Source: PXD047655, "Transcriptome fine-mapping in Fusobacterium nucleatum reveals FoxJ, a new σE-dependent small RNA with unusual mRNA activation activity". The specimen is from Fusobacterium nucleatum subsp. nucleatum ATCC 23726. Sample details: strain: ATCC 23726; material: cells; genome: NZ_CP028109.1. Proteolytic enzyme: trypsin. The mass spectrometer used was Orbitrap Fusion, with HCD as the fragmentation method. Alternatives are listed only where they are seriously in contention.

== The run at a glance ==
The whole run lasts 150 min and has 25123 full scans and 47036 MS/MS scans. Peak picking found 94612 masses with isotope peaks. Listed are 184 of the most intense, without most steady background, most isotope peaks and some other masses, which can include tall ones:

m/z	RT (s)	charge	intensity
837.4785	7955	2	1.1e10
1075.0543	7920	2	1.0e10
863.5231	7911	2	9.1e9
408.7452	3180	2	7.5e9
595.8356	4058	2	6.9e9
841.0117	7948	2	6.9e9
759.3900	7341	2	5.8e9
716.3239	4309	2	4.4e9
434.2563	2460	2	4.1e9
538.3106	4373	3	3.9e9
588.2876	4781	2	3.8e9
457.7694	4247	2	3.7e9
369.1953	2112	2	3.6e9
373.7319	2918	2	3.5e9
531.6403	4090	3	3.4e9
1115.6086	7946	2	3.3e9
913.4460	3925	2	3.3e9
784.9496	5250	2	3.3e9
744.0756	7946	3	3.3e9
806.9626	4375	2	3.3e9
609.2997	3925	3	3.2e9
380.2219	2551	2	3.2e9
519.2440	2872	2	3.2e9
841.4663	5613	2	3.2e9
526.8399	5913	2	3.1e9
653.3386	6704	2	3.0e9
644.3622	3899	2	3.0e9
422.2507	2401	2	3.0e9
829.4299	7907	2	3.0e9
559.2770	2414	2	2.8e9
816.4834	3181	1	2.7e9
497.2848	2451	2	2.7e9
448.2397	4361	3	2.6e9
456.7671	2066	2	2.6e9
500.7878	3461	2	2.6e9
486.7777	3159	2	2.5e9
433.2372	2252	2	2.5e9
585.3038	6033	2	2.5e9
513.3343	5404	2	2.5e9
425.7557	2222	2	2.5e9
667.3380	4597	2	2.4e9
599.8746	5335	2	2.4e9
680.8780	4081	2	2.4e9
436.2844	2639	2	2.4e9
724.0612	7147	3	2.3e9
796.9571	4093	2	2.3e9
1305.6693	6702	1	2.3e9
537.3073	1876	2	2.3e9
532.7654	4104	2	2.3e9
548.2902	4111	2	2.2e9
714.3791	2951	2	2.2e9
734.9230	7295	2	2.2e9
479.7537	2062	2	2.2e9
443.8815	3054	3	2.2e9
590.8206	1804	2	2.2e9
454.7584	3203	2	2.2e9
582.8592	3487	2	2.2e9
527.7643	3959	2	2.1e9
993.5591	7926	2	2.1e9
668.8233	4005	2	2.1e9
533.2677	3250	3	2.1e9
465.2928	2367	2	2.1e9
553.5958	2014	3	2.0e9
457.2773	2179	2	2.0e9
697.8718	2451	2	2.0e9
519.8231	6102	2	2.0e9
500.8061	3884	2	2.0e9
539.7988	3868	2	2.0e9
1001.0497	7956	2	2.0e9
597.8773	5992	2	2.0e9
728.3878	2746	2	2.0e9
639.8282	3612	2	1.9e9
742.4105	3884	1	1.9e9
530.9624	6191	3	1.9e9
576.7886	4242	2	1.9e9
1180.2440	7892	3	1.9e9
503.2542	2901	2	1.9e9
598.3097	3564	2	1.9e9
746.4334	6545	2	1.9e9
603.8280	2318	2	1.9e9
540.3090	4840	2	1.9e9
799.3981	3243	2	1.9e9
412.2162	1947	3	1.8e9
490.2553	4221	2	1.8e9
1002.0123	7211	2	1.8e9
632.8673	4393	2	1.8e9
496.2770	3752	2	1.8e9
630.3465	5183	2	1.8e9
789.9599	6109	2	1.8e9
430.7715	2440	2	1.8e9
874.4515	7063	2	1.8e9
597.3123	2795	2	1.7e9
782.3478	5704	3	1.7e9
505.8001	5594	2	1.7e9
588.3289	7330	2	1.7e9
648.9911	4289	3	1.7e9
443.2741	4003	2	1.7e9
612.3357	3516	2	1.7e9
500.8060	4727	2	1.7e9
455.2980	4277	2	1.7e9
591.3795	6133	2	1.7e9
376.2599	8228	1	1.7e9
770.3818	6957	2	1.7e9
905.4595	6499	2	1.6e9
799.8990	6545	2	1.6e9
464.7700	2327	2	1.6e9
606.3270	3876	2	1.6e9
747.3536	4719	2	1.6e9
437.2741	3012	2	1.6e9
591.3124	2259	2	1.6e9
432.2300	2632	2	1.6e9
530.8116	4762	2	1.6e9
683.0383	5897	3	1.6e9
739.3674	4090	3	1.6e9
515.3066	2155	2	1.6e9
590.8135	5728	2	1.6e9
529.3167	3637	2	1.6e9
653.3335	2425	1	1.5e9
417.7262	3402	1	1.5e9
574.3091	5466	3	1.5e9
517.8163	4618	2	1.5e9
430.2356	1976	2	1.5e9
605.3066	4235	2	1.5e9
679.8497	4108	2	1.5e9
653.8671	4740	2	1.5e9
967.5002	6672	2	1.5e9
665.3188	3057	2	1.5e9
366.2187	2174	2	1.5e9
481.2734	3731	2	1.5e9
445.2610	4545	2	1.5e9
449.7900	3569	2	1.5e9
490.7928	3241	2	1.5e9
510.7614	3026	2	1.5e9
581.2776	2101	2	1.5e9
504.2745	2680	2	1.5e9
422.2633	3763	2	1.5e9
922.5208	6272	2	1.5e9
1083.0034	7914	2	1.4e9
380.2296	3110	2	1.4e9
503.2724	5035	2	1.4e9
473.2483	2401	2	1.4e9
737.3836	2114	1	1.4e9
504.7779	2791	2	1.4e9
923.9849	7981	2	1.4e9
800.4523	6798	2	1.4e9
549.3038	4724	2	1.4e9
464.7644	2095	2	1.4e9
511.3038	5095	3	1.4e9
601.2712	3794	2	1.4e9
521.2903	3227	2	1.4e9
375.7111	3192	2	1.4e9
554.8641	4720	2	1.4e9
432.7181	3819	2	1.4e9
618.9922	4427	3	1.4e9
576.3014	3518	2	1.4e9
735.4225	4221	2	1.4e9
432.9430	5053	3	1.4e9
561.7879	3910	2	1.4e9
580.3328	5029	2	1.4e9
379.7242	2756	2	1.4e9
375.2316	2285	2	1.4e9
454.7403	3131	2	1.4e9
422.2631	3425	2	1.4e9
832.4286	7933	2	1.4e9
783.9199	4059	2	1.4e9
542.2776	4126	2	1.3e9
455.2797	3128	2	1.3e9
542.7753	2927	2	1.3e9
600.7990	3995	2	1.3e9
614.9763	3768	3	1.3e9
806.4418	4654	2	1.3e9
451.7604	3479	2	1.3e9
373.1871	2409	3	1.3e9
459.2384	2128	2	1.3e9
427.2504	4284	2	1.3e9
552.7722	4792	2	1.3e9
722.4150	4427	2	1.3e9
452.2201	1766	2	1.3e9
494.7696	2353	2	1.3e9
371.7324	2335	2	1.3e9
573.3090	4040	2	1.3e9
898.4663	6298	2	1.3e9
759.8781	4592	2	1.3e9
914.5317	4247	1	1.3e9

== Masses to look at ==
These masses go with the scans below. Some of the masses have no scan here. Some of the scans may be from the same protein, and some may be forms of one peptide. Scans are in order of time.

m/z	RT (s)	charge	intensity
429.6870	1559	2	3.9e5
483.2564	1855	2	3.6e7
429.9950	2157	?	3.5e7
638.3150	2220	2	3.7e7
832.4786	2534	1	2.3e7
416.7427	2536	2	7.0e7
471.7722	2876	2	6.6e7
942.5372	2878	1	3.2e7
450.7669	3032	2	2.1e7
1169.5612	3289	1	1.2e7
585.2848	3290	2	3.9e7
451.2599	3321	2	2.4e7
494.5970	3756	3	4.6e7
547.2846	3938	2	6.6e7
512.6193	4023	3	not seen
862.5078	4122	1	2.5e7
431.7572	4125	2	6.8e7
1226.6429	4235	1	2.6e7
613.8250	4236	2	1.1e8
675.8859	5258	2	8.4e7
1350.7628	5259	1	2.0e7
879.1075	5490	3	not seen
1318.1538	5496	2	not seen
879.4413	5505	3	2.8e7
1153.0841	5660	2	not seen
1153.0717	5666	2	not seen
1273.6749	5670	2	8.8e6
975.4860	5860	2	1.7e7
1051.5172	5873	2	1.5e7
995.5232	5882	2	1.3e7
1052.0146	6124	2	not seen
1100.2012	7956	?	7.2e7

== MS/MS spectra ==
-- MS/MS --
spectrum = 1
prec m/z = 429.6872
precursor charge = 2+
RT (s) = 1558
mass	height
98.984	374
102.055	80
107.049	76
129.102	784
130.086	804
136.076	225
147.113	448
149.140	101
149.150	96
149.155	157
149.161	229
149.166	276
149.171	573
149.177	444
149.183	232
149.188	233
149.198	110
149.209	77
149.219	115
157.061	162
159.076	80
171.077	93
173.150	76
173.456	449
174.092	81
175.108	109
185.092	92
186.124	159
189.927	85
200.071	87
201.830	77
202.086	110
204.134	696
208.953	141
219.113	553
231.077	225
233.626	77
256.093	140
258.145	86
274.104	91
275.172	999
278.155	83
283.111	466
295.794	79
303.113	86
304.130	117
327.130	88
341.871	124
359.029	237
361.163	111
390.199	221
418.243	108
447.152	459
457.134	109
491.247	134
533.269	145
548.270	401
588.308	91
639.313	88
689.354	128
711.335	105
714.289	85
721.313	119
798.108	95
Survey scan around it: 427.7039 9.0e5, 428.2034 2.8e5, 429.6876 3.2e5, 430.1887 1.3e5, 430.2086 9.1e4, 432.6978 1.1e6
Ions assigned: [(147.113, "y1+"), (204.134, "y2+"), (275.172, "y3+"), (390.199, "y4+"), (491.247, "y5+"), (548.270, "y6+"), (711.335, "y7+"), (129.102, "y1-H2O+"), (130.086, "y1-NH3+"), (186.124, "y2-H2O+"), (258.145, "y3-NH3+"), (304.130, "b3-CH4SO+"), (283.111, "a2+"), (256.093, "int GTD-H2O"), (274.104, "int GTD"), (136.076, "imm Y")]
Top candidate: M[+15.9949]YGTDAGK
Reliability: secure
From: Autotransporter domain-containing protein (C7Y58_02630, A0ABN5J2N5)

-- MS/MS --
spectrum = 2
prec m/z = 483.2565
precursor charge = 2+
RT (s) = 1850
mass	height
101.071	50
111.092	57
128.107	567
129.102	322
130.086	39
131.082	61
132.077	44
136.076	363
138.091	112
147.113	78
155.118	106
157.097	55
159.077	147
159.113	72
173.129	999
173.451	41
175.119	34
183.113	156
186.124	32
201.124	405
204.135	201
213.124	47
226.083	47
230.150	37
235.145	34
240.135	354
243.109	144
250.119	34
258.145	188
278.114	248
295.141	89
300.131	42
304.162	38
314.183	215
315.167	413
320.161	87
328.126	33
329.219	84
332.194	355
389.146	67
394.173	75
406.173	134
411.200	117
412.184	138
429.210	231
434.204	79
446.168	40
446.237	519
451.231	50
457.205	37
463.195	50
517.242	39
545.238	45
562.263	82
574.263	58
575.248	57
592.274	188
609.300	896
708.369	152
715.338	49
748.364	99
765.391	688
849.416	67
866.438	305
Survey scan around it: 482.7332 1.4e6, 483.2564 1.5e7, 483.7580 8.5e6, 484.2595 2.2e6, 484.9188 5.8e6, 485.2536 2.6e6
Ions assigned: [(147.113, "y1+"), (204.135, "y2+"), (332.194, "y3+"), (446.237, "y4+"), (609.300, "y5+"), (708.369, "y6+"), (765.391, "y7+"), (866.438, "y8+"), (201.124, "b2+"), (258.145, "b3+"), (129.102, "y1-H2O+"), (130.086, "y1-NH3+"), (186.124, "y2-H2O+"), (314.183, "y3-H2O+"), (315.167, "y3-NH3+"), (429.210, "y4-NH3+"), (592.274, "y5-NH3+"), (748.364, "y7-NH3+"), (849.416, "y8-NH3+"), (183.113, "b2-H2O+"), (240.135, "b3-H2O+"), (173.129, "a2+"), (230.150, "a3+"), (131.082, "int TG-CO"), (157.097, "int GV"), (159.077, "int TG"), (243.109, "int NQ"), (250.119, "int YN-CO"), (278.114, "int YN"), (300.131, "int NQG"), (320.161, "int GVY"), (406.173, "int YNQ"), (434.204, "int GVYN"), (463.195, "int YNQG"), (101.071, "imm Q"), (136.076, "imm Y")]
Top candidate: VTGVYNQGK
Reliability: secure
From: Autotransporter domain-containing protein (C7Y58_02630, A0ABN5J2N5)

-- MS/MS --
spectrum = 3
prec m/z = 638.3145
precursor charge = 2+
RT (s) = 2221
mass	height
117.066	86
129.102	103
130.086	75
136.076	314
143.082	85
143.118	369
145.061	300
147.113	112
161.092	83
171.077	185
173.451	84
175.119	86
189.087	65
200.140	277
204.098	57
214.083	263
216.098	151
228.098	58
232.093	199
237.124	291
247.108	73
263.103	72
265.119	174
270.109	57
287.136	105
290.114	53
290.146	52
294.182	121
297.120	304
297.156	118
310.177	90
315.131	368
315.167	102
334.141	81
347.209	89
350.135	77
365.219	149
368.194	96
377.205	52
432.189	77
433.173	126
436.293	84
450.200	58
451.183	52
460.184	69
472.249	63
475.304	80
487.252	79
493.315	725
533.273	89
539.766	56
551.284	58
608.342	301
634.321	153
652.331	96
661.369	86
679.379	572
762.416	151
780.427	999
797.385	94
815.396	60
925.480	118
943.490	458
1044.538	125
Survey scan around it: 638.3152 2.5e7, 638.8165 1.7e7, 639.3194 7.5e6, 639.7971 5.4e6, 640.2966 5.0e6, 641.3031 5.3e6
Ions assigned: [(147.113, "y1+"), (294.182, "y2+"), (436.293, "y3+"), (493.315, "y4+"), (608.342, "y5+"), (679.379, "y6+"), (780.427, "y7+"), (943.490, "y8+"), (472.249, "y8++"), (1044.538, "y9+"), (145.061, "b2+"), (232.093, "b3+"), (129.102, "y1-H2O+"), (130.086, "y1-NH3+"), (475.304, "y4-H2O+"), (661.369, "y6-H2O+"), (762.416, "y7-H2O+"), (925.480, "y8-H2O+"), (214.083, "b3-H2O+"), (315.131, "b4-H2O+"), (117.066, "a2+"), (204.098, "a3+"), (161.092, "int ST-CO"), (171.077, "int ST-H2O"), (189.087, "int ST"), (200.140, "int GK[+14.0157]"), (237.124, "int TY-CO"), (247.108, "int TY-H2O"), (265.119, "int TY"), (315.167, "int DGK[+14.0157]"), (347.209, "int GK[+14.0157]F"), (451.183, "int YTAD"), (136.076, "imm Y")]
Top candidate: SGSTYTADGK[+14.0157]FK
Reliability: probable
From: Autotransporter domain-containing protein (C7Y58_02630, A0ABN5J2N5)

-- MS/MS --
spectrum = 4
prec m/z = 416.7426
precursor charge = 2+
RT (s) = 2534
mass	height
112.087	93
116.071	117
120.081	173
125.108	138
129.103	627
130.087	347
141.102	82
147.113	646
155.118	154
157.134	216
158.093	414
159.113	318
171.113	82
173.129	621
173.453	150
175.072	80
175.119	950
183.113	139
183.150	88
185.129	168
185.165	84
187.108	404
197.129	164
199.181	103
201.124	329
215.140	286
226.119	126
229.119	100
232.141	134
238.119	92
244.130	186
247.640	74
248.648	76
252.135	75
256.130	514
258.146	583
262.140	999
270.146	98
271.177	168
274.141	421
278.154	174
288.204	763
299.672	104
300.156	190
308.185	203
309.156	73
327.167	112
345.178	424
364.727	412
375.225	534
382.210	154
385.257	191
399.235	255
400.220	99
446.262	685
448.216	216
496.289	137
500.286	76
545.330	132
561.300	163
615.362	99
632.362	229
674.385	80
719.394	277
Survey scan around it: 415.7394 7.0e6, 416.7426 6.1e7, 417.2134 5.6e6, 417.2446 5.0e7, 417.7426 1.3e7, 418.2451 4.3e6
Ions assigned: [(147.113, "y1+"), (262.140, "y2+"), (375.225, "y3+"), (446.262, "y4+"), (545.330, "y5+"), (632.362, "y6+"), (719.394, "y7+"), (201.124, "b2+"), (129.103, "y1-H2O+"), (130.087, "y1-NH3+"), (244.130, "y2-H2O+"), (183.113, "b2-H2O+"), (270.146, "b3-H2O+"), (173.129, "a2+"), (256.130, "int SSV-H2O"), (258.146, "int SVA"), (274.141, "int SSV"), (300.156, "int ALD"), (345.178, "int SSVA")]
Top candidate: LSSVALDK
Reliability: secure
From: Autotransporter domain-containing protein (C7Y58_02630, A0ABN5J2N5)

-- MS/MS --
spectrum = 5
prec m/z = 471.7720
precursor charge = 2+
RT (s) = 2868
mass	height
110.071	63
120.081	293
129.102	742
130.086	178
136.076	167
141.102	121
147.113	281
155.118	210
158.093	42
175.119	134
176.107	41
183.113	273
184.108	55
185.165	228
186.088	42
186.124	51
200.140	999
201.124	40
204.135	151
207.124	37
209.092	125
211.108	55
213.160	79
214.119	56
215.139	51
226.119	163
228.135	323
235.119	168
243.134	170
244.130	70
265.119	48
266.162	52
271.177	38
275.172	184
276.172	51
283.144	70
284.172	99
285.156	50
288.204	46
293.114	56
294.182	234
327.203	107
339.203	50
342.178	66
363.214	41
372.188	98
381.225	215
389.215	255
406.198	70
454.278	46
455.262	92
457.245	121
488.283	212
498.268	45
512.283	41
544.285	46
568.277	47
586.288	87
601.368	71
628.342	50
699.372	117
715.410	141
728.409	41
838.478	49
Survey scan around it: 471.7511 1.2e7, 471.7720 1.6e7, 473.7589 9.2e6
Ions assigned: [(147.113, "y1+"), (204.135, "y2+"), (275.172, "y3+"), (389.215, "y4+"), (488.283, "y5+"), (601.368, "y6+"), (715.410, "y7+"), (228.135, "b2+"), (342.178, "b3+"), (455.262, "b4+"), (129.102, "y1-H2O+"), (130.086, "y1-NH3+"), (186.124, "y2-H2O+"), (372.188, "y4-NH3+"), (211.108, "b2-NH3+"), (200.140, "a2+"), (285.156, "int VNA"), (327.203, "int NIV")]
Top candidate: NINIVNAGK
Reliability: secure
From: Autotransporter domain-containing protein (C7Y58_02630, A0ABN5J2N5)

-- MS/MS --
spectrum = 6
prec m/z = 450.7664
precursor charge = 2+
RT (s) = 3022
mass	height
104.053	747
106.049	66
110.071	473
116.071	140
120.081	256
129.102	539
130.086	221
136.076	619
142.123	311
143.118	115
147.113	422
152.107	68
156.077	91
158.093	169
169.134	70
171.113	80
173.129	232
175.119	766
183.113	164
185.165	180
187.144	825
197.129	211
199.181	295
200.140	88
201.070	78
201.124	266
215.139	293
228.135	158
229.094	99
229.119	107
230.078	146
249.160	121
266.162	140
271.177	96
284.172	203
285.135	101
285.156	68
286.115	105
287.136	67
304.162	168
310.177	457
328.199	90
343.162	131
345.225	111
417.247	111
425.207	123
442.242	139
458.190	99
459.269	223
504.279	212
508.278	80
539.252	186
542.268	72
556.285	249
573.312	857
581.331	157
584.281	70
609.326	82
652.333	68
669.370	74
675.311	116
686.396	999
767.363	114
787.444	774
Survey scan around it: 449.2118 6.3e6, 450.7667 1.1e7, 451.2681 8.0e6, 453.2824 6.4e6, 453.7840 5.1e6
Ions assigned: [(175.119, "y1+"), (345.225, "y3+"), (459.269, "y4+"), (573.312, "y5+"), (686.396, "y6+"), (787.444, "y7+"), (215.139, "b2+"), (158.093, "y1-NH3+"), (271.177, "y2-NH3+"), (328.199, "y3-NH3+"), (442.242, "y4-NH3+"), (556.285, "y5-NH3+"), (669.370, "y6-NH3+"), (197.129, "b2-H2O+"), (187.144, "a2+"), (285.156, "int NGL"), (286.115, "int NNG")]
Top candidate: ITINNGLR
Reliability: secure
From: Autotransporter domain-containing protein (C7Y58_02630, A0ABN5J2N5)

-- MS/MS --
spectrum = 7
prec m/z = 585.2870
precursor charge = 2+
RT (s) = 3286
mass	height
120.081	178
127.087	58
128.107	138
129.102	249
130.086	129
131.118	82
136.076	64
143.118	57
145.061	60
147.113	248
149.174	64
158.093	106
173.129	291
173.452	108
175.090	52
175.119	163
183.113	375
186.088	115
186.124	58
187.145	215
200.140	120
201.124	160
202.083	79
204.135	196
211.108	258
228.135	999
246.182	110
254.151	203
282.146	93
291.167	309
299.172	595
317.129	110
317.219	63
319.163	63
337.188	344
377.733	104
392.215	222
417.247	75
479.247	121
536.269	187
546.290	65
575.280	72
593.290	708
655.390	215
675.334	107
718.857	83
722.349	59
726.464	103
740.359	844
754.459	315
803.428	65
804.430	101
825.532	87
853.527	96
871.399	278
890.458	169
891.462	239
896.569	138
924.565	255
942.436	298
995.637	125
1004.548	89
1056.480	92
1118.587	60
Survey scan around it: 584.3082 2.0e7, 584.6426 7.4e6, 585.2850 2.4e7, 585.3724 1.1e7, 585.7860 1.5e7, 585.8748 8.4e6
Ions assigned: [(147.113, "y1+"), (204.135, "y2+"), (291.167, "y3+"), (392.215, "y4+"), (479.247, "y5+"), (536.269, "y6+"), (593.290, "y7+"), (740.359, "y8+"), (871.399, "y9+"), (942.436, "y10+"), (1056.480, "y11+"), (228.135, "b2+"), (299.172, "b3+"), (129.102, "y1-H2O+"), (130.086, "y1-NH3+"), (186.124, "y2-H2O+"), (575.280, "y7-H2O+"), (722.349, "y8-H2O+"), (211.108, "b2-NH3+"), (282.146, "b3-NH3+"), (200.140, "a2+"), (145.061, "int GS"), (158.093, "int NA-CO"), (186.088, "int NA"), (202.083, "int GGS"), (317.129, "int NAM"), (120.081, "imm F")]
Top candidate: LNAMFGGSTSGK
Reliability: secure
From: Autotransporter domain-containing protein (C7Y58_02630, A0ABN5J2N5)

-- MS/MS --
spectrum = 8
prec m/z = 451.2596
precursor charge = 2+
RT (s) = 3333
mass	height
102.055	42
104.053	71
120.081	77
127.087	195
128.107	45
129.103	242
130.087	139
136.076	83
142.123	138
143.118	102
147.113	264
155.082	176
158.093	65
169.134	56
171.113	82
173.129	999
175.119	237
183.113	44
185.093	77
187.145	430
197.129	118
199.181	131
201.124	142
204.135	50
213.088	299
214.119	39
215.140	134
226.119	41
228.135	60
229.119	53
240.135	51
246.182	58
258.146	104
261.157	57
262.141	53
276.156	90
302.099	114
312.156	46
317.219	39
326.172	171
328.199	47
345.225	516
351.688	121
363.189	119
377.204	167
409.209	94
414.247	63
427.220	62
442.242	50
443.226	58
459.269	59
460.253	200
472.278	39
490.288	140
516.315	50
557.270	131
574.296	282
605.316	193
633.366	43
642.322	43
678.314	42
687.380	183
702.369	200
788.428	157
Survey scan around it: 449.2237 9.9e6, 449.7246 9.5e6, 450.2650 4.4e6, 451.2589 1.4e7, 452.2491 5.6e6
Against scan 6, the neutral mass is about 0.99 Da heavier. The peaks in common include scan 6's b2+, y1+ and y3+. Moved by the same mass: that scan's y4+ to 460.253, y5+ to 574.296, y6+ to 687.380, y7+ to 788.428.
Ions assigned: [(175.119, "y1+"), (345.225, "y3+"), (460.253, "y4+"), (574.296, "y5+"), (687.380, "y6+"), (788.428, "y7+"), (215.140, "b2+"), (158.093, "y1-NH3+"), (328.199, "y3-NH3+"), (442.242, "y4-H2O+"), (443.226, "y4-NH3+"), (557.270, "y5-NH3+"), (197.129, "b2-H2O+"), (187.145, "a2+")]
Top candidate: ITINN[+0.9840]GLR
Reliability: probable
From: Autotransporter domain-containing protein (C7Y58_02630, A0ABN5J2N5)

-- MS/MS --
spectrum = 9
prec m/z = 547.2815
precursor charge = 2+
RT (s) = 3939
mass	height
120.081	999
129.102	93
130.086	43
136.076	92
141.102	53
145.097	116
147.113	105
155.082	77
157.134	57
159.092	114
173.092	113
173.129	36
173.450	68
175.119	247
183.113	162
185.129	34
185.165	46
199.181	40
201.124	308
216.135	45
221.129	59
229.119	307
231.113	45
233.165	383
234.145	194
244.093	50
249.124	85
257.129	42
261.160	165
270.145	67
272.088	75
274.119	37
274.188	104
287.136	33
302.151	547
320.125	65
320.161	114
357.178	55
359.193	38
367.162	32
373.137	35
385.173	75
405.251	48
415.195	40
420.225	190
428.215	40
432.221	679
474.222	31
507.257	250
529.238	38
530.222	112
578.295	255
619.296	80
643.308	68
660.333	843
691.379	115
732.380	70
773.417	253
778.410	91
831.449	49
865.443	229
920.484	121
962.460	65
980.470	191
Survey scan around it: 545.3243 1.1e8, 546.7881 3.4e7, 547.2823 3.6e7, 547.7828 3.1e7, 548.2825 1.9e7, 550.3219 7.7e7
Ions assigned: [(147.113, "y1+"), (234.145, "y2+"), (420.225, "y3+"), (507.257, "y4+"), (578.295, "y5+"), (691.379, "y6+"), (778.410, "y7+"), (865.443, "y8+"), (980.470, "y9+"), (229.119, "b2+"), (129.102, "y1-H2O+"), (130.086, "y1-NH3+"), (216.135, "y2-H2O+"), (962.460, "y9-H2O+"), (385.173, "b4-H2O+"), (201.124, "a2+"), (359.193, "int SSLA"), (159.092, "imm W")]
Top candidate: IDSSLASWSK
Reliability: secure
From: Autotransporter domain-containing protein (C7Y58_02630, A0ABN5J2N5)

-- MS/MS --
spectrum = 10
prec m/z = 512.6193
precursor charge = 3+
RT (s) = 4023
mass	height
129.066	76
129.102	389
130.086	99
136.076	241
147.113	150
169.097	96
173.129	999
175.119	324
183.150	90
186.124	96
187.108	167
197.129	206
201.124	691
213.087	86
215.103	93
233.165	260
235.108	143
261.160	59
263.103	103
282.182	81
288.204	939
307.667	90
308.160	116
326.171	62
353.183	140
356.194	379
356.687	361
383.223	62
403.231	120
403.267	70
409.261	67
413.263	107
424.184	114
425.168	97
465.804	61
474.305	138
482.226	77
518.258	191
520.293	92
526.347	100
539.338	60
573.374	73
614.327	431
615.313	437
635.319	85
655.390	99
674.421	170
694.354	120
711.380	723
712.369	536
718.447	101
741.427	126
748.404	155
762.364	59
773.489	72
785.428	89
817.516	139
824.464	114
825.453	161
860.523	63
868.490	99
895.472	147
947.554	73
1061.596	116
Ions assigned: [(147.113, "y1+"), (403.267, "y4+"), (474.305, "y5+"), (573.374, "y6+"), (674.421, "y7+"), (773.489, "y8+"), (860.523, "y9+"), (947.554, "y10+"), (1061.596, "y11+"), (215.103, "b2+"), (129.102, "y1-H2O+"), (130.086, "y1-NH3+"), (187.108, "a2+")]
Top candidate: VDFINSSVTVAAGKK
Reliability: probable
From: Autotransporter domain-containing protein (C7Y58_02630, A0ABN5J2N5)

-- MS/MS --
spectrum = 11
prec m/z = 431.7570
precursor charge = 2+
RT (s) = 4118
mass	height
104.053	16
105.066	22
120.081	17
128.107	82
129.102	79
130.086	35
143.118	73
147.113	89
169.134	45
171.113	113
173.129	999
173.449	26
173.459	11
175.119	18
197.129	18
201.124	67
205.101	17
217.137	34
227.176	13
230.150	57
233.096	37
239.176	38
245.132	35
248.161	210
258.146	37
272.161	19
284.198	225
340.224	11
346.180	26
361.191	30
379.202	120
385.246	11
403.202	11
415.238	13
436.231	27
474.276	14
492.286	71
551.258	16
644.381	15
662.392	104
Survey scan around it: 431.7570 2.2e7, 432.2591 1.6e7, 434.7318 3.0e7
Ions assigned: [(147.113, "y1+"), (248.161, "y2+"), (379.202, "y3+"), (492.286, "y4+"), (662.392, "y6+"), (201.124, "b2+"), (258.146, "b3+"), (129.102, "y1-H2O+"), (130.086, "y1-NH3+"), (361.191, "y3-H2O+"), (474.276, "y4-H2O+"), (644.381, "y6-H2O+"), (173.129, "a2+"), (230.150, "a3+"), (143.118, "int IG-CO"), (171.113, "int IG"), (205.101, "int MT-CO"), (217.137, "int LM-CO"), (227.176, "int IL"), (233.096, "int MT"), (245.132, "int LM"), (284.198, "int IGI"), (346.180, "int LMT"), (415.238, "int GILM"), (104.053, "imm M")]
Top candidate: SIGILMTK
Reliability: secure
From: Autotransporter domain-containing protein (C7Y58_02630, A0ABN5J2N5)

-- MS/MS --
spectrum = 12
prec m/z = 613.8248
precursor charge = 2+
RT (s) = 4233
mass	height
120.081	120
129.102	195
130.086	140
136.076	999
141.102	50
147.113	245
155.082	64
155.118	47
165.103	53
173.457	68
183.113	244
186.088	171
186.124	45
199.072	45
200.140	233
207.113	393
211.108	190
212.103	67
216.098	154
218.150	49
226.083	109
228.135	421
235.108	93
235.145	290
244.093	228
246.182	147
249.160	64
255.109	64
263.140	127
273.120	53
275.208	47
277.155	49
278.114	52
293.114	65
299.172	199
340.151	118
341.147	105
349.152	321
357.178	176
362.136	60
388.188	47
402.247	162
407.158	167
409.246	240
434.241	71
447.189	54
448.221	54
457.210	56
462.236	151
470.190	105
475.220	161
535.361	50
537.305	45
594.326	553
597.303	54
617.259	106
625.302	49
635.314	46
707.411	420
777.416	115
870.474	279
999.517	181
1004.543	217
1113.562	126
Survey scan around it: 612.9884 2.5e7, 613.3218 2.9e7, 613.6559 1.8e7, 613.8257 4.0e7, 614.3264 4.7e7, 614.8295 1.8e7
Ions assigned: [(147.113, "y1+"), (246.182, "y2+"), (409.246, "y3+"), (537.305, "y4+"), (594.326, "y5+"), (707.411, "y6+"), (870.474, "y7+"), (999.517, "y8+"), (1113.562, "y9+"), (228.135, "b2+"), (357.178, "b3+"), (129.102, "y1-H2O+"), (130.086, "y1-NH3+"), (211.108, "b2-NH3+"), (340.151, "b3-NH3+"), (200.140, "a2+"), (186.088, "int GQ"), (216.098, "int NE-CO"), (226.083, "int NE-H2O"), (235.145, "int YV-CO"), (244.093, "int NE"), (249.160, "int YL-CO"), (263.140, "int YV"), (277.155, "int YL"), (293.114, "int EY"), (299.172, "int LGQ"), (407.158, "int NEY"), (448.221, "int GQYV"), (136.076, "imm Y")]
Top candidate: INEYLGQYVK
Reliability: secure
From: Autotransporter domain-containing protein (C7Y58_02630, A0ABN5J2N5)
Apparently also in the isolation window: AYNLGSQVPNEEFIKK (3+, m/z 612.99): b2+ 235.108, y2+ 275.208, b3+ 349.152, b4+ 462.236, y4+ 535.361, y8+ 1004.543

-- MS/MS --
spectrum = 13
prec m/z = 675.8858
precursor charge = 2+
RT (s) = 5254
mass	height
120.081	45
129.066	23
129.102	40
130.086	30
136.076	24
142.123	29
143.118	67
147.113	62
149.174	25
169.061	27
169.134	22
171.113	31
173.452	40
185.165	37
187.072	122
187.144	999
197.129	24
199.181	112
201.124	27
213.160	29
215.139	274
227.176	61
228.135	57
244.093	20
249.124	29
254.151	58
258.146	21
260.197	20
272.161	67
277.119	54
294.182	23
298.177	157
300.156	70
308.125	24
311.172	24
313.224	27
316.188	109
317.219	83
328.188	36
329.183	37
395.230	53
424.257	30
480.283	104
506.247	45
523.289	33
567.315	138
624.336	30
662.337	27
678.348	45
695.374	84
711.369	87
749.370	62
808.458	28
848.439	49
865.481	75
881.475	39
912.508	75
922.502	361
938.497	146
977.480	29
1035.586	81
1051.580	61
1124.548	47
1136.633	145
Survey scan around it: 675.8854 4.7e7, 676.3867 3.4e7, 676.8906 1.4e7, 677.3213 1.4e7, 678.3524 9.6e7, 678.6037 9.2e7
Ions assigned: [(147.113, "y1+"), (260.197, "y2+"), (317.219, "y3+"), (480.283, "y4+"), (567.315, "y5+"), (695.374, "y6+"), (808.458, "y7+"), (865.481, "y8+"), (922.502, "y9+"), (1035.586, "y10+"), (1136.633, "y11+"), (215.139, "b2+"), (316.188, "b3+"), (129.102, "y1-H2O+"), (130.086, "y1-NH3+"), (678.348, "y6-NH3+"), (197.129, "b2-H2O+"), (298.177, "b3-H2O+"), (187.144, "a2+"), (143.118, "int LG-CO"), (171.113, "int LG"), (228.135, "int LGG"), (254.151, "int TLG-H2O"), (272.161, "int TLG"), (308.125, "int SYG"), (311.172, "int IQS-H2O"), (329.183, "int IQS"), (136.076, "imm Y")]
Top candidate: TITLGGIQSYGLK
Reliability: secure
From: Autotransporter domain-containing protein (C7Y58_02630, A0ABN5J2N5)

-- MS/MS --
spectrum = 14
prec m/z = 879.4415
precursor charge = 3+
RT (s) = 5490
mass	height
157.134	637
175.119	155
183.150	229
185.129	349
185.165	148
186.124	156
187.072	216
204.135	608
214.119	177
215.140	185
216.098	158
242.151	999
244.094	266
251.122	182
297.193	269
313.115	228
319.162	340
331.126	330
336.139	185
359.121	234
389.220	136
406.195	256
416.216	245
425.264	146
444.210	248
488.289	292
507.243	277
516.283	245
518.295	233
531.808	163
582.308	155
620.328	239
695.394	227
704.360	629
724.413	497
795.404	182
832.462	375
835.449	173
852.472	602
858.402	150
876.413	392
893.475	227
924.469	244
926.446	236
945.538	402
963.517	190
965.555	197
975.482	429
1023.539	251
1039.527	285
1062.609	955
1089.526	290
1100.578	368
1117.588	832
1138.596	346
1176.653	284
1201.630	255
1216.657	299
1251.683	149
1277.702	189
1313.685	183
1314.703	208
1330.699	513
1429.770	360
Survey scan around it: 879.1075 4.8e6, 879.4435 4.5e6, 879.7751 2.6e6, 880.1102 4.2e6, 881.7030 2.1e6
Ions assigned: [(518.295, "y5+"), (704.360, "y7+"), (832.462, "y8+"), (945.538, "y9+"), (1117.588, "y11+"), (1216.657, "y12+"), (1330.699, "y13+"), (1429.770, "y14+"), (893.475, "y18++"), (185.129, "b2+"), (242.151, "b3+"), (1313.685, "y13-NH3+"), (157.134, "a2+"), (244.094, "int GGE"), (313.115, "int SQD-H2O"), (331.126, "int SQD"), (336.139, "int GMF"), (359.121, "int DGGE")]
Top candidate: AIGMFSQDGGEIVNVGDIKGEGNSLK as its M+1 isotope
Reliability: probable
From: Autotransporter domain-containing protein (C7Y58_02630, A0ABN5J2N5)

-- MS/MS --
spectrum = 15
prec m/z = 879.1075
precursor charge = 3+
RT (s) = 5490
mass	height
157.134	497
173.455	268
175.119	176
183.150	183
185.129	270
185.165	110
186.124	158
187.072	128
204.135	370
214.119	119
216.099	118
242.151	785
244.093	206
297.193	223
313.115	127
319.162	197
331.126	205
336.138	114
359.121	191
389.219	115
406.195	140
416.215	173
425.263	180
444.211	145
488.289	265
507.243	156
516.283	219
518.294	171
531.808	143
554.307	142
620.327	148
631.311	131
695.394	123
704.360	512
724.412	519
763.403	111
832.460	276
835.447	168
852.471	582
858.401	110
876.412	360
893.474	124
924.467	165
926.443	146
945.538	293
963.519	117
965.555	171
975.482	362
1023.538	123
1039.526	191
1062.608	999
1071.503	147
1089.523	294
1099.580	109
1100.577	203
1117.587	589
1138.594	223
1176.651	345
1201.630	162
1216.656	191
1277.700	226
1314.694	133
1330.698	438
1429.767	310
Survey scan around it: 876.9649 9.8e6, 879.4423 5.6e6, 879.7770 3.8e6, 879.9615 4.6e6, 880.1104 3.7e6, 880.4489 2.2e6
Ions assigned: [(518.294, "y5+"), (704.360, "y7+"), (832.460, "y8+"), (945.538, "y9+"), (1117.587, "y11+"), (1216.656, "y12+"), (1330.698, "y13+"), (1429.767, "y14+"), (893.474, "y18++"), (185.129, "b2+"), (242.151, "b3+"), (1099.580, "y11-H2O+"), (157.134, "a2+"), (244.093, "int GGE"), (313.115, "int SQD-H2O"), (331.126, "int SQD"), (336.138, "int GMF"), (359.121, "int DGGE")]
Top candidate: AIGMFSQDGGEIVNVGDIKGEGNSLK
Reliability: probable
From: Autotransporter domain-containing protein (C7Y58_02630, A0ABN5J2N5)

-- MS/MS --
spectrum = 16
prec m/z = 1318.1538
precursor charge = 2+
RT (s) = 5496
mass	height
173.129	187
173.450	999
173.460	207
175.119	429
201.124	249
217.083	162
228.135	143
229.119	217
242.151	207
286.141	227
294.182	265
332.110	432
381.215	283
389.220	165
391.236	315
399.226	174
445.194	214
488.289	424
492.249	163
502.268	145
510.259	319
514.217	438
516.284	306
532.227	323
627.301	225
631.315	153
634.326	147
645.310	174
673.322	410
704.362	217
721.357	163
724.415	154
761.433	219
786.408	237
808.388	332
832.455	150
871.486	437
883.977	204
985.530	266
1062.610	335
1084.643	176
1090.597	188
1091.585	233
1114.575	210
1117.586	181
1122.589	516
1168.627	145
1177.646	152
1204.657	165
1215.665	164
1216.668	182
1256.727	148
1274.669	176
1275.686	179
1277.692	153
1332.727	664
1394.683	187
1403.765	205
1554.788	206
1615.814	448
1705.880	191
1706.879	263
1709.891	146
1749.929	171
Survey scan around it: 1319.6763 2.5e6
Same neutral mass as scan 15, at another charge and at about the same time. Recurring here: that scan's b3+, y7+, y8+, y11+ and y12+.
Ions assigned: [(704.362, "y7+"), (832.455, "y8+"), (1117.586, "y11+"), (1216.668, "y12+"), (242.151, "b3+")]
Top candidate: AIGMFSQDGGEIVNVGDIKGEGNSLK
Reliability: uncertain
From: Autotransporter domain-containing protein (C7Y58_02630, A0ABN5J2N5), if the peptide is right

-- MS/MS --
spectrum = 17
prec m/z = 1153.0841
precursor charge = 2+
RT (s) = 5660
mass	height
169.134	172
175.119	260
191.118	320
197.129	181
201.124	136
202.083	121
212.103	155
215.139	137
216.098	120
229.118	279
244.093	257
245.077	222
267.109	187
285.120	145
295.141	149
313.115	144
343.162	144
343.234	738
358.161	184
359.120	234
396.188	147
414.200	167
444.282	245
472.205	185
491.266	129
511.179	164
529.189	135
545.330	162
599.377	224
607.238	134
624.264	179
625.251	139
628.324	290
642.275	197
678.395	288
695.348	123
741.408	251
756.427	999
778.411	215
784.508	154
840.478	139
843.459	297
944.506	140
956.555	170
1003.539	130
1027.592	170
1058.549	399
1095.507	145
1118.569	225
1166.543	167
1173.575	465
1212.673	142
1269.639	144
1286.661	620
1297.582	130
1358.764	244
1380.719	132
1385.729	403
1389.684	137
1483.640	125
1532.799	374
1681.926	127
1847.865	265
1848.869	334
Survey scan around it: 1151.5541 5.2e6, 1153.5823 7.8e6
Ions assigned: [(343.234, "y3+"), (444.282, "y4+"), (545.330, "y5+"), (756.427, "y7+"), (843.459, "y8+"), (944.506, "y9+"), (1058.549, "y10+"), (1173.575, "y11+"), (1286.661, "y12+"), (1385.729, "y13+"), (1532.799, "y14+"), (229.118, "b2+"), (358.161, "b3+"), (472.205, "b4+"), (1269.639, "y12-NH3+"), (642.275, "b6-H2O+"), (201.124, "a2+"), (169.134, "int PV-CO"), (197.129, "int PV"), (202.083, "int NS"), (212.103, "int PN"), (215.139, "int TL"), (216.098, "int NT"), (244.093, "int EN"), (245.077, "int DE"), (343.162, "int LDN"), (359.120, "int DEN"), (414.200, "int PNTT")]
Top candidate: LDENSTLFVLDNTSPNTTPVK
Reliability: secure
From: Autotransporter domain-containing protein (C7Y58_02630, A0ABN5J2N5)

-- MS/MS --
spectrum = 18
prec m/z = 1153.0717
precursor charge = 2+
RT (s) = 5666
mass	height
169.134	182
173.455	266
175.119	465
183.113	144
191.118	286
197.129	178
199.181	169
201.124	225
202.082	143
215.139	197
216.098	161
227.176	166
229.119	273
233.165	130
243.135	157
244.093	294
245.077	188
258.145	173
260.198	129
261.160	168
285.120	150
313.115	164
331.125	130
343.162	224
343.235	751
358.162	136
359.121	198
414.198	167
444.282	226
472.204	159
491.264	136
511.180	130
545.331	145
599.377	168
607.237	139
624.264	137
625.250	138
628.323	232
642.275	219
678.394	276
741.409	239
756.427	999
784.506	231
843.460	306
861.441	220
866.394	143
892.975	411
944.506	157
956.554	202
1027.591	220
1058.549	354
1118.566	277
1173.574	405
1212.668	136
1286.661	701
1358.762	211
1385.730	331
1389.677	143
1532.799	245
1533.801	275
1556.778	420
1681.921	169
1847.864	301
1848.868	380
The same precursor as scan 17 and at about the same time. The peaks in common include scan 17's y7+, y8+, y9+, y10+, y11+, y12+, y13+ and y14+.
Ions assigned: [(343.235, "y3+"), (444.282, "y4+"), (545.331, "y5+"), (756.427, "y7+"), (843.460, "y8+"), (944.506, "y9+"), (1058.549, "y10+"), (1173.574, "y11+"), (1286.661, "y12+"), (1385.730, "y13+"), (1532.799, "y14+"), (229.119, "b2+"), (358.162, "b3+"), (472.204, "b4+"), (642.275, "b6-H2O+"), (201.124, "a2+"), (313.115, "int ENS-H2O"), (331.125, "int ENS"), (343.162, "int LDN"), (359.121, "int DEN"), (414.198, "int PNTT"), (1533.801, "y14+ isotope")]
Top candidate: LDENSTLFVLDNTSPNTTPVK
Reliability: probable
From: Autotransporter domain-containing protein (C7Y58_02630, A0ABN5J2N5)

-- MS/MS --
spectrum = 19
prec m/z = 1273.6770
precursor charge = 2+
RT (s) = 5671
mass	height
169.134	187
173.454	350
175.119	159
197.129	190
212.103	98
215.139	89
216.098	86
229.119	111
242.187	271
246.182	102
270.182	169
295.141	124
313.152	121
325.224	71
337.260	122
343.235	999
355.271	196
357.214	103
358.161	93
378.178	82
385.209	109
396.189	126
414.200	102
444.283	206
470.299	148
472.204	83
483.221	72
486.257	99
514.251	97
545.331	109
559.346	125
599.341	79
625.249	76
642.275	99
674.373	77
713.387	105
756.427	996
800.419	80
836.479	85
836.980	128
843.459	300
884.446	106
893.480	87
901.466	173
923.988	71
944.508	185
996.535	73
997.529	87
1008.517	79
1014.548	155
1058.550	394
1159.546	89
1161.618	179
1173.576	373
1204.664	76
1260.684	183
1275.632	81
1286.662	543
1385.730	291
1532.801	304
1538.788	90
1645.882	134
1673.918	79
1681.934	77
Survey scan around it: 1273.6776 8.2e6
Compared with scan 17, this peptide measures about 241.19 Da heavier. The peaks in common include that scan's y7+, y8+, y9+, y10+, y11+, y12+, y13+ and y14+. Moved by the same mass: scan 17's b2+ to 470.299 (b4+ here), b3+ to 599.341 (b5+ here), b4+ to 713.387 (b6+ here).
Ions assigned: [(246.182, "y2+"), (343.235, "y3+"), (444.283, "y4+"), (545.331, "y5+"), (756.427, "y7+"), (843.459, "y8+"), (944.508, "y9+"), (1058.550, "y10+"), (1173.576, "y11+"), (1286.662, "y12+"), (1385.730, "y13+"), (1532.801, "y14+"), (1645.882, "y15+"), (242.187, "b2+"), (355.271, "b3+"), (470.299, "b4+"), (599.341, "b5+"), (713.387, "b6+"), (800.419, "b7+"), (901.466, "b8+"), (1014.548, "b9+"), (1161.618, "b10+"), (1260.684, "b11+"), (325.224, "y3-H2O+"), (337.260, "b3-H2O+"), (884.446, "b8-NH3+"), (996.535, "b9-H2O+"), (997.529, "b9-NH3+"), (169.134, "int PV-CO"), (197.129, "int PV"), (212.103, "int PN"), (215.139, "int TL"), (216.098, "int NT"), (229.119, "int LD"), (295.141, "int PNT-H2O"), (313.152, "int PNT"), (357.214, "int KLD"), (358.161, "int LDE"), (414.200, "int PNTT"), (472.204, "int LDEN"), (486.257, "int KLDE")]
Top candidate: LKLDENSTLFVLDNTSPNTTPVK
Reliability: secure
From: Autotransporter domain-containing protein (C7Y58_02630, A0ABN5J2N5)

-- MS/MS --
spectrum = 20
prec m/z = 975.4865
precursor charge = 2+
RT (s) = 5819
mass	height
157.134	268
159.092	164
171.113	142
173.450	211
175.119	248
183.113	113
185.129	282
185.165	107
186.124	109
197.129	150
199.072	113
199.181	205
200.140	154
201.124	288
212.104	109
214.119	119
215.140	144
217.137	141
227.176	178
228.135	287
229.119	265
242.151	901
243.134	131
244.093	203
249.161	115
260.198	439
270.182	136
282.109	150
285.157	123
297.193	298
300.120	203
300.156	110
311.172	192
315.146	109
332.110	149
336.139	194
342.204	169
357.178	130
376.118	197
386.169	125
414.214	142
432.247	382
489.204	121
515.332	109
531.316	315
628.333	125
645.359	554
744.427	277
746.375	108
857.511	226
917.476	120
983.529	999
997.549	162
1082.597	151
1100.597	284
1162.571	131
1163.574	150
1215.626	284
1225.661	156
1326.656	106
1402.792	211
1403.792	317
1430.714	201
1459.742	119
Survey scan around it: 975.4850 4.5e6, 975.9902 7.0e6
Relative to scan 15, the neutral mass is about 685.34 Da lighter. Recurring here: that scan's b2+ and b3+. Moved by the same mass: scan 15's y9+ to 260.198 (y2+ here), y11+ to 432.247 (y4+ here), y12+ to 531.316 (y5+ here), y13+ to 645.359 (y6+ here), y14+ to 744.427 (y7+ here).
Ions assigned: [(260.198, "y2+"), (432.247, "y4+"), (531.316, "y5+"), (645.359, "y6+"), (744.427, "y7+"), (857.511, "y8+"), (1100.597, "y11+"), (1215.626, "y12+"), (1430.714, "y14+"), (185.129, "b2+"), (242.151, "b3+"), (628.333, "y6-NH3+"), (1082.597, "y11-H2O+"), (1326.656, "y13-NH3+"), (157.134, "a2+"), (244.093, "int GGE"), (300.156, "int GEI"), (336.139, "int GMF"), (342.204, "int EIV"), (357.178, "int GGEI"), (386.169, "int NVGD")]
Top candidate: AIGMFSQDGGEIVNVGDIK
Reliability: secure
From: Autotransporter domain-containing protein (C7Y58_02630, A0ABN5J2N5)

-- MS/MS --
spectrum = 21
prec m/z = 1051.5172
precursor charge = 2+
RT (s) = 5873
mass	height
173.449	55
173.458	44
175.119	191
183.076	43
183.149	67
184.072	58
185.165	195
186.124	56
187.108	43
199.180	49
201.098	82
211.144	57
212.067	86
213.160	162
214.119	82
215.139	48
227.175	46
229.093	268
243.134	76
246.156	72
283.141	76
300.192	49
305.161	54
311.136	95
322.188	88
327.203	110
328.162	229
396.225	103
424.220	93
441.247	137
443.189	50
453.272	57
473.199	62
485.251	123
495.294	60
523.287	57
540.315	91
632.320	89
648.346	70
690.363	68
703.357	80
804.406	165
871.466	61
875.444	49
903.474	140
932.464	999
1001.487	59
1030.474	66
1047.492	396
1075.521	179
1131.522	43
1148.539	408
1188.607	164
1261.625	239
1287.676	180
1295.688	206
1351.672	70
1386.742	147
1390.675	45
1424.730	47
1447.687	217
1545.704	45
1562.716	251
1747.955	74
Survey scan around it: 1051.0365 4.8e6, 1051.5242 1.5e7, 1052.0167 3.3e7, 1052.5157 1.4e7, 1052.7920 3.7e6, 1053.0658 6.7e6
Ions assigned: [(175.119, "y1+"), (322.188, "y2+"), (485.251, "y3+"), (632.320, "y4+"), (703.357, "y5+"), (804.406, "y6+"), (875.444, "y7+"), (932.464, "y8+"), (1047.492, "y9+"), (1148.539, "y10+"), (1261.625, "y11+"), (1390.675, "y12+"), (1447.687, "y13+"), (1562.716, "y14+"), (213.160, "b2+"), (327.203, "b3+"), (441.247, "b4+"), (540.315, "b5+"), (305.161, "y2-NH3+"), (1030.474, "y9-NH3+"), (1131.522, "y10-NH3+"), (424.220, "b4-NH3+"), (523.287, "b5-NH3+"), (185.165, "a2+"), (186.124, "int VN-CO"), (201.098, "int NN-CO"), (214.119, "int VN"), (215.139, "int LT"), (229.093, "int NN"), (243.134, "int EL"), (328.162, "int VNN"), (443.189, "int NNVD")]
Top candidate: LVNNVDGELTN[+0.9840]GATAFYFR
Reliability: secure
From: Autotransporter domain-containing protein (C7Y58_02630, A0ABN5J2N5)

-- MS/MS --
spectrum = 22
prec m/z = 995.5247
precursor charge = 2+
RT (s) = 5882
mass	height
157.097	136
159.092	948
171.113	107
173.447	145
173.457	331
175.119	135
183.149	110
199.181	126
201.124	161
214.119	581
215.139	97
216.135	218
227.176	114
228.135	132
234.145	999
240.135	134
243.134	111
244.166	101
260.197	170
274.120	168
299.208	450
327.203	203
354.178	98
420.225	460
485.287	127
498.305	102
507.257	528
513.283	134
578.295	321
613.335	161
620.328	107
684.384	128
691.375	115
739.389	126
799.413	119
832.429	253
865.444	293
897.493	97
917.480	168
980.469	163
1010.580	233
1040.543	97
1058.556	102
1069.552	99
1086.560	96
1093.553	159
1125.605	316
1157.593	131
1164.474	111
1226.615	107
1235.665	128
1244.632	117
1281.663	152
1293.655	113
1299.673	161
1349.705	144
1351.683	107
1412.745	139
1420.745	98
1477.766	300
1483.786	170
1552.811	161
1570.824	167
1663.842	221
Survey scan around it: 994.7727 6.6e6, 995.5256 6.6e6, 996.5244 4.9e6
Compared with scan 9, the neutral mass is about 896.49 Da heavier. The peaks in common include that scan's y2+, y3+, y4+, y5+, y6+, y8+ and y9+. Shifted by that mass: that scan's b2+ to 1125.605 (b11+ here).
Ions assigned: [(234.145, "y2+"), (420.225, "y3+"), (507.257, "y4+"), (578.295, "y5+"), (691.375, "y6+"), (865.444, "y8+"), (980.469, "y9+"), (1093.553, "y10+"), (1235.665, "y11+"), (1349.705, "y12+"), (1420.745, "y13+"), (1477.766, "y14+"), (739.389, "y14++"), (1663.842, "y15+"), (832.429, "y15++"), (917.480, "y17++"), (157.097, "b2+"), (214.119, "b3+"), (327.203, "b4+"), (513.283, "b5+"), (897.493, "b9+"), (1010.580, "b10+"), (1125.605, "b11+"), (1299.673, "b13+"), (1412.745, "b14+"), (1483.786, "b15+"), (1570.824, "b16+"), (216.135, "y2-H2O+"), (1281.663, "b13-H2O+"), (1552.811, "b16-H2O+"), (299.208, "a4+"), (485.287, "a5+"), (171.113, "int GI"), (201.124, "int SL"), (274.120, "int SW"), (159.092, "imm W")]
Top candidate: GVGIWGANK[+14.0157]IDSSLASWSK
Reliability: probable
From: Autotransporter domain-containing protein (C7Y58_02630, A0ABN5J2N5)

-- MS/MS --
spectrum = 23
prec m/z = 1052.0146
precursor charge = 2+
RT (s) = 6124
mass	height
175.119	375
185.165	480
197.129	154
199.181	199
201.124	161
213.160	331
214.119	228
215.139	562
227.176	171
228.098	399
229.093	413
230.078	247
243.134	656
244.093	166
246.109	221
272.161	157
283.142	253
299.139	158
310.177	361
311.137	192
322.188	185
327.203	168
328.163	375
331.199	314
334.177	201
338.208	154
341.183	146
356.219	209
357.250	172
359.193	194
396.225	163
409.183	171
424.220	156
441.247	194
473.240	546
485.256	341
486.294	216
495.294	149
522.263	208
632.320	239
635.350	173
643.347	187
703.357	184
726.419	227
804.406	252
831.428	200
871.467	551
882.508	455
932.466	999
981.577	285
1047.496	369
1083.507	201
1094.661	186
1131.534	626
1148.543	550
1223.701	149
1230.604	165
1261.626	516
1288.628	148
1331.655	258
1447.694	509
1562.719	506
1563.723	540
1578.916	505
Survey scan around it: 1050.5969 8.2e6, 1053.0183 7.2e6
Ions assigned: [(175.119, "y1+"), (322.188, "y2+"), (485.256, "y3+"), (632.320, "y4+"), (703.357, "y5+"), (804.406, "y6+"), (932.466, "y8+"), (1047.496, "y9+"), (1148.543, "y10+"), (1261.626, "y11+"), (1447.694, "y13+"), (1562.719, "y14+"), (213.160, "b2+"), (327.203, "b3+"), (441.247, "b4+"), (310.177, "b3-NH3+"), (424.220, "b4-NH3+"), (185.165, "a2+"), (244.093, "int N[+0.9840]GA"), (328.163, "int VNN"), (1563.723, "y14+ isotope")]
Top candidate: LVNNVDGELTN[+0.9840]GATAFYFR as its M+1 isotope
Reliability: probable
From: Autotransporter domain-containing protein (C7Y58_02630, A0ABN5J2N5)

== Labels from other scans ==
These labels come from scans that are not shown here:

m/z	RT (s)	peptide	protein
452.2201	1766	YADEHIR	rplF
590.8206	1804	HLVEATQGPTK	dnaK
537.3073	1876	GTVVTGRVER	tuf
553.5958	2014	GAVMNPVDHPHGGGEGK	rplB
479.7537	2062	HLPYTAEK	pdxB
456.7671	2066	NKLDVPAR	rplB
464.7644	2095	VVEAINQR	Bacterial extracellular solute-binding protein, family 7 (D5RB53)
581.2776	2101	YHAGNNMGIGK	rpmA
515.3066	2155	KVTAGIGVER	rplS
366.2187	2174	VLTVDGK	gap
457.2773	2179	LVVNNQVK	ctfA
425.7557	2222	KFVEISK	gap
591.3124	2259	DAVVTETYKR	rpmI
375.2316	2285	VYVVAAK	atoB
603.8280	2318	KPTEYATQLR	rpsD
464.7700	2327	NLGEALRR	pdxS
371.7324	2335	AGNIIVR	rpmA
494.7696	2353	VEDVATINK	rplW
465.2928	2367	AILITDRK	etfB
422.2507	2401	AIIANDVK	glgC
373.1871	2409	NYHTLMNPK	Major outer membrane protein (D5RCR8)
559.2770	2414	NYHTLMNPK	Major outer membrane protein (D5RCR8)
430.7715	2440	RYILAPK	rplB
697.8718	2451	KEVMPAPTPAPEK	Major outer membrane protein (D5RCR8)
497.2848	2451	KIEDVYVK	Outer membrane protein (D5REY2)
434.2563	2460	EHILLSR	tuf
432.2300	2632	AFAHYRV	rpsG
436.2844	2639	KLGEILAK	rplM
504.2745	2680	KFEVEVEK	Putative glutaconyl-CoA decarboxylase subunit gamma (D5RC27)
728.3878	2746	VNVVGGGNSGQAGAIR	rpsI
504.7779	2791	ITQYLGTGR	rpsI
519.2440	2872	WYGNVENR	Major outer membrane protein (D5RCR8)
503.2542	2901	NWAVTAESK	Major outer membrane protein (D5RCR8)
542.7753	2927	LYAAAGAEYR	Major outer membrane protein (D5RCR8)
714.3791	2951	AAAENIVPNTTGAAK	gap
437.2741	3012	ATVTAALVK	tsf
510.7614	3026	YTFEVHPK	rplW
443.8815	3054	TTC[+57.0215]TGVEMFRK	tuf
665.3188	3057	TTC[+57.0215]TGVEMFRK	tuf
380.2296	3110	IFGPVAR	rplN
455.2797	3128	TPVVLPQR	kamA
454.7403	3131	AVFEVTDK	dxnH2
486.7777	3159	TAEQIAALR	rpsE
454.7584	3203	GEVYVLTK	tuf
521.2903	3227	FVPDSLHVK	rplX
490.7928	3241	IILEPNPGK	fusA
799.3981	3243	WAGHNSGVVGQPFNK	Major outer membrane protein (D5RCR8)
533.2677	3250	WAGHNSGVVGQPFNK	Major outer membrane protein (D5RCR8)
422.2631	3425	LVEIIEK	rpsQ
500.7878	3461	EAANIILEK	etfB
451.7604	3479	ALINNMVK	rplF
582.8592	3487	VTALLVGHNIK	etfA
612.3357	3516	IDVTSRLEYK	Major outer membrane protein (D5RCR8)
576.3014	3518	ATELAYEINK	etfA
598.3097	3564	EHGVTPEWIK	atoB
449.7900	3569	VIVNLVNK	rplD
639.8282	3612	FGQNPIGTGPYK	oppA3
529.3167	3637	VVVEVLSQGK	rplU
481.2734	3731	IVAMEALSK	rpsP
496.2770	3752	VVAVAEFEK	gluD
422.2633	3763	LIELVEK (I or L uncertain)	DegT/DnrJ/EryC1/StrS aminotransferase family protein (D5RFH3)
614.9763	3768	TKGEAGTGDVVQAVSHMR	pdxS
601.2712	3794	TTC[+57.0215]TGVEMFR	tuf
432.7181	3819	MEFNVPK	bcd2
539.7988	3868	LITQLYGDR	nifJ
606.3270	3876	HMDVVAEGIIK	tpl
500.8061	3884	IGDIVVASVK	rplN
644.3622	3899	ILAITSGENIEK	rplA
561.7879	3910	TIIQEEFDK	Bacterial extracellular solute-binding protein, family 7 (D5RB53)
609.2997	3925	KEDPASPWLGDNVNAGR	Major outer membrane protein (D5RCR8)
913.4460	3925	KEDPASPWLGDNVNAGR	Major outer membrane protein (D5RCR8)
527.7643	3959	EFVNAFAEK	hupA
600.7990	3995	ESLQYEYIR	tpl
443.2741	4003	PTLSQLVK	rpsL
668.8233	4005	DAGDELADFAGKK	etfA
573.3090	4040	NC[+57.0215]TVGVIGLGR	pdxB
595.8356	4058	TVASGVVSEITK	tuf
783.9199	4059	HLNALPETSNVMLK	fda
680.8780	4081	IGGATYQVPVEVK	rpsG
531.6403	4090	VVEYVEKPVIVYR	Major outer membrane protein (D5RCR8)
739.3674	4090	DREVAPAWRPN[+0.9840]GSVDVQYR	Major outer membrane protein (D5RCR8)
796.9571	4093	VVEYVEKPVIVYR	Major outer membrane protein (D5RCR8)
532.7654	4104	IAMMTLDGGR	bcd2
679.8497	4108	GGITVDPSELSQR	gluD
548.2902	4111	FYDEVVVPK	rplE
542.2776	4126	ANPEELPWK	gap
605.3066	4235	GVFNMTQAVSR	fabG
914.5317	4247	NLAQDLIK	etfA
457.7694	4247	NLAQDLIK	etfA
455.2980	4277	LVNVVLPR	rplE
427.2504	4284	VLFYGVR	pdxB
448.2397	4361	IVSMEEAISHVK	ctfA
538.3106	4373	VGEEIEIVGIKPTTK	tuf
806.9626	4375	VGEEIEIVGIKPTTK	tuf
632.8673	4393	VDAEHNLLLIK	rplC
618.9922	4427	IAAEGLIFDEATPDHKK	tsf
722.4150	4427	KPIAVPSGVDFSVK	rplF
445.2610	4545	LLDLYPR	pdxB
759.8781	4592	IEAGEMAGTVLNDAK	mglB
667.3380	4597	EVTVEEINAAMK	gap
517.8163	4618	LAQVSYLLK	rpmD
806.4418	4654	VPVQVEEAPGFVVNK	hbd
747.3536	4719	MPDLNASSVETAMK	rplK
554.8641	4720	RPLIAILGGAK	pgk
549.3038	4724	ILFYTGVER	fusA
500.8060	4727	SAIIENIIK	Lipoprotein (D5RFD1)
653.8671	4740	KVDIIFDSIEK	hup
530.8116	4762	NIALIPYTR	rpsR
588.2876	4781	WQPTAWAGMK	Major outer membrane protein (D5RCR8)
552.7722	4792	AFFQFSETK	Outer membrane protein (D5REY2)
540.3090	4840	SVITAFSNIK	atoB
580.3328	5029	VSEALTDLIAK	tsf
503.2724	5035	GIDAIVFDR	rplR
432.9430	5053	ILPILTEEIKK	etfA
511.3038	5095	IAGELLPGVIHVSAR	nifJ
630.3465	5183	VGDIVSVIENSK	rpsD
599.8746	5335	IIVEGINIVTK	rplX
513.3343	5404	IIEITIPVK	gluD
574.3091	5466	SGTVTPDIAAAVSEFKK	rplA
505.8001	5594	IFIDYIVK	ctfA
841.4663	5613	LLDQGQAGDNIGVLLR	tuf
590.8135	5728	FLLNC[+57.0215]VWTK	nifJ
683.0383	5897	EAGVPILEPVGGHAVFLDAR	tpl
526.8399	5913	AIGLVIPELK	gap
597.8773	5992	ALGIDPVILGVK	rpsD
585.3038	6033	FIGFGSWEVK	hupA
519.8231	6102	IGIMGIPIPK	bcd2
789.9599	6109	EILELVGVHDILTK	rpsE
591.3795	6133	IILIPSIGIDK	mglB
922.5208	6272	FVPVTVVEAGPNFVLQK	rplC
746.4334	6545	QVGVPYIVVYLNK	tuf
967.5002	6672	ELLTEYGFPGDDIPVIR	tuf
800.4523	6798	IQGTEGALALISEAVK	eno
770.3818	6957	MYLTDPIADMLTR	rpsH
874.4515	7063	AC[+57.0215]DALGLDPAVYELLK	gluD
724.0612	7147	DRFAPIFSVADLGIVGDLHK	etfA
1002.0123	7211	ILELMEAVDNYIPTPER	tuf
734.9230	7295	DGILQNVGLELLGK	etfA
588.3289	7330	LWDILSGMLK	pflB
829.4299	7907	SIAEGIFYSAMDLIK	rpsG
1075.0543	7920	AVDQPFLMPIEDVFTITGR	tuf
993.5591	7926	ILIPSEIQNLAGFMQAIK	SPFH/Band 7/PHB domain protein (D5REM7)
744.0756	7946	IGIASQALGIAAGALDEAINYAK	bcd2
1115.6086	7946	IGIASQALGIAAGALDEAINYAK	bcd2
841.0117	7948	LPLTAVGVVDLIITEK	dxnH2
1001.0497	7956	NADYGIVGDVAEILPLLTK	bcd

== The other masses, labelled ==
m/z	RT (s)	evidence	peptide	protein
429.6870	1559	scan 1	M[+15.9949]YGTDAGK	Autotransporter domain-containing protein (A0ABN5J2N5)
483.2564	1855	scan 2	VTGVYNQGK	Autotransporter domain-containing protein (A0ABN5J2N5)
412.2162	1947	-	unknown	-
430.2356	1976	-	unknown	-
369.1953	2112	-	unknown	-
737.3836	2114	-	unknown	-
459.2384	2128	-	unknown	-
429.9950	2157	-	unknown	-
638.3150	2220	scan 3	SGSTYTADGK[+14.0157]FK	Autotransporter domain-containing protein (A0ABN5J2N5)
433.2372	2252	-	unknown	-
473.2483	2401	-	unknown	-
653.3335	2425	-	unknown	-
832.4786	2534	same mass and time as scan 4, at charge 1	LSSVALDK	Autotransporter domain-containing protein (A0ABN5J2N5)
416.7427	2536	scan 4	LSSVALDK	Autotransporter domain-containing protein (A0ABN5J2N5)
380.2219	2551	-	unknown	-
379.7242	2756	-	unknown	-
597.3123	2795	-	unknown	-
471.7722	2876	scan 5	NINIVNAGK	Autotransporter domain-containing protein (A0ABN5J2N5)
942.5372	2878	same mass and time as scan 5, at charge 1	NINIVNAGK	Autotransporter domain-containing protein (A0ABN5J2N5)
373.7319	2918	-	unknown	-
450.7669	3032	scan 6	ITINNGLR	Autotransporter domain-containing protein (A0ABN5J2N5)
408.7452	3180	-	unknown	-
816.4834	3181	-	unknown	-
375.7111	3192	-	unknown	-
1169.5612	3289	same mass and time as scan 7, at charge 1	LNAMFGGSTSGK	Autotransporter domain-containing protein (A0ABN5J2N5)
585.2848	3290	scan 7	LNAMFGGSTSGK	Autotransporter domain-containing protein (A0ABN5J2N5)
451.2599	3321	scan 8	ITINN[+0.9840]GLR	Autotransporter domain-containing protein (A0ABN5J2N5)
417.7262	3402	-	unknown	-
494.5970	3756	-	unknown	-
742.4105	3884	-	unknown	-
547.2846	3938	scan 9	IDSSLASWSK	Autotransporter domain-containing protein (A0ABN5J2N5)
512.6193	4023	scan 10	VDFINSSVTVAAGKK	Autotransporter domain-containing protein (A0ABN5J2N5)
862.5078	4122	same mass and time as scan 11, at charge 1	SIGILMTK	Autotransporter domain-containing protein (A0ABN5J2N5)
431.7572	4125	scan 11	SIGILMTK	Autotransporter domain-containing protein (A0ABN5J2N5)
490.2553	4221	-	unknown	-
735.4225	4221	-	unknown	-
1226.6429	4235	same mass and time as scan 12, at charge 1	INEYLGQYVK	Autotransporter domain-containing protein (A0ABN5J2N5)
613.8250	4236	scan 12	INEYLGQYVK	Autotransporter domain-containing protein (A0ABN5J2N5)
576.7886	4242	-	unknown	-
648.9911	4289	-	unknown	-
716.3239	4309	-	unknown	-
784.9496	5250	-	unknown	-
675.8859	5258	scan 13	TITLGGIQSYGLK	Autotransporter domain-containing protein (A0ABN5J2N5)
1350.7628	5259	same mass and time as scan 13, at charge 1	TITLGGIQSYGLK	Autotransporter domain-containing protein (A0ABN5J2N5)
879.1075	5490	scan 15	AIGMFSQDGGEIVNVGDIKGEGNSLK	Autotransporter domain-containing protein (A0ABN5J2N5)
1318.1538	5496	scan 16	AIGMFSQDGGEIVNVGDIKGEGNSLK (uncertain)	Autotransporter domain-containing protein (A0ABN5J2N5), if the peptide is right
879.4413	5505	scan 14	AIGMFSQDGGEIVNVGDIKGEGNSLK as its M+1 isotope	Autotransporter domain-containing protein (A0ABN5J2N5)
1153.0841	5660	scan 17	LDENSTLFVLDNTSPNTTPVK	Autotransporter domain-containing protein (A0ABN5J2N5)
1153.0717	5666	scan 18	LDENSTLFVLDNTSPNTTPVK	Autotransporter domain-containing protein (A0ABN5J2N5)
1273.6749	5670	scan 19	LKLDENSTLFVLDNTSPNTTPVK	Autotransporter domain-containing protein (A0ABN5J2N5)
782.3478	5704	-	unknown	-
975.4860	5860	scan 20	AIGMFSQDGGEIVNVGDIK	Autotransporter domain-containing protein (A0ABN5J2N5)
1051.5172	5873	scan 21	LVNNVDGELTN[+0.9840]GATAFYFR	Autotransporter domain-containing protein (A0ABN5J2N5)
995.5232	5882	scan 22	GVGIWGANK[+14.0157]IDSSLASWSK	Autotransporter domain-containing protein (A0ABN5J2N5)
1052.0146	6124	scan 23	LVNNVDGELTN[+0.9840]GATAFYFR as its M+1 isotope	Autotransporter domain-containing protein (A0ABN5J2N5)
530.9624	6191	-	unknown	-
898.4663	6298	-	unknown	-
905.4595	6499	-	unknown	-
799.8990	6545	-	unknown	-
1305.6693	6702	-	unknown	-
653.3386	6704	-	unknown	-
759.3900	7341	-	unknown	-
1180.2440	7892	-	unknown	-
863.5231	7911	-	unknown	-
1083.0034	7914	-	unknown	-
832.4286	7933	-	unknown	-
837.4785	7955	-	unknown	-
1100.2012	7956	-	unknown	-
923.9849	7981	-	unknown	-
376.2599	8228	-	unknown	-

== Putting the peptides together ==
- Scans 1, 2, 3, 4, 5, 6, 7, 8, 9, 10, 11, 12, 13, 14, 15, 17, 18, 19, 20, 21, 22 and 23: 18 peptides of Autotransporter domain-containing protein (C7Y58_02630, A0ABN5J2N5). These scans cover residues 588-600, 729-736, 770-795, 831-839, 917-947, 962-973, 977-1017, 1058-1080, 1166-1193 and 1233-1240 of its 2429 residues. Scan 16 may belong here too.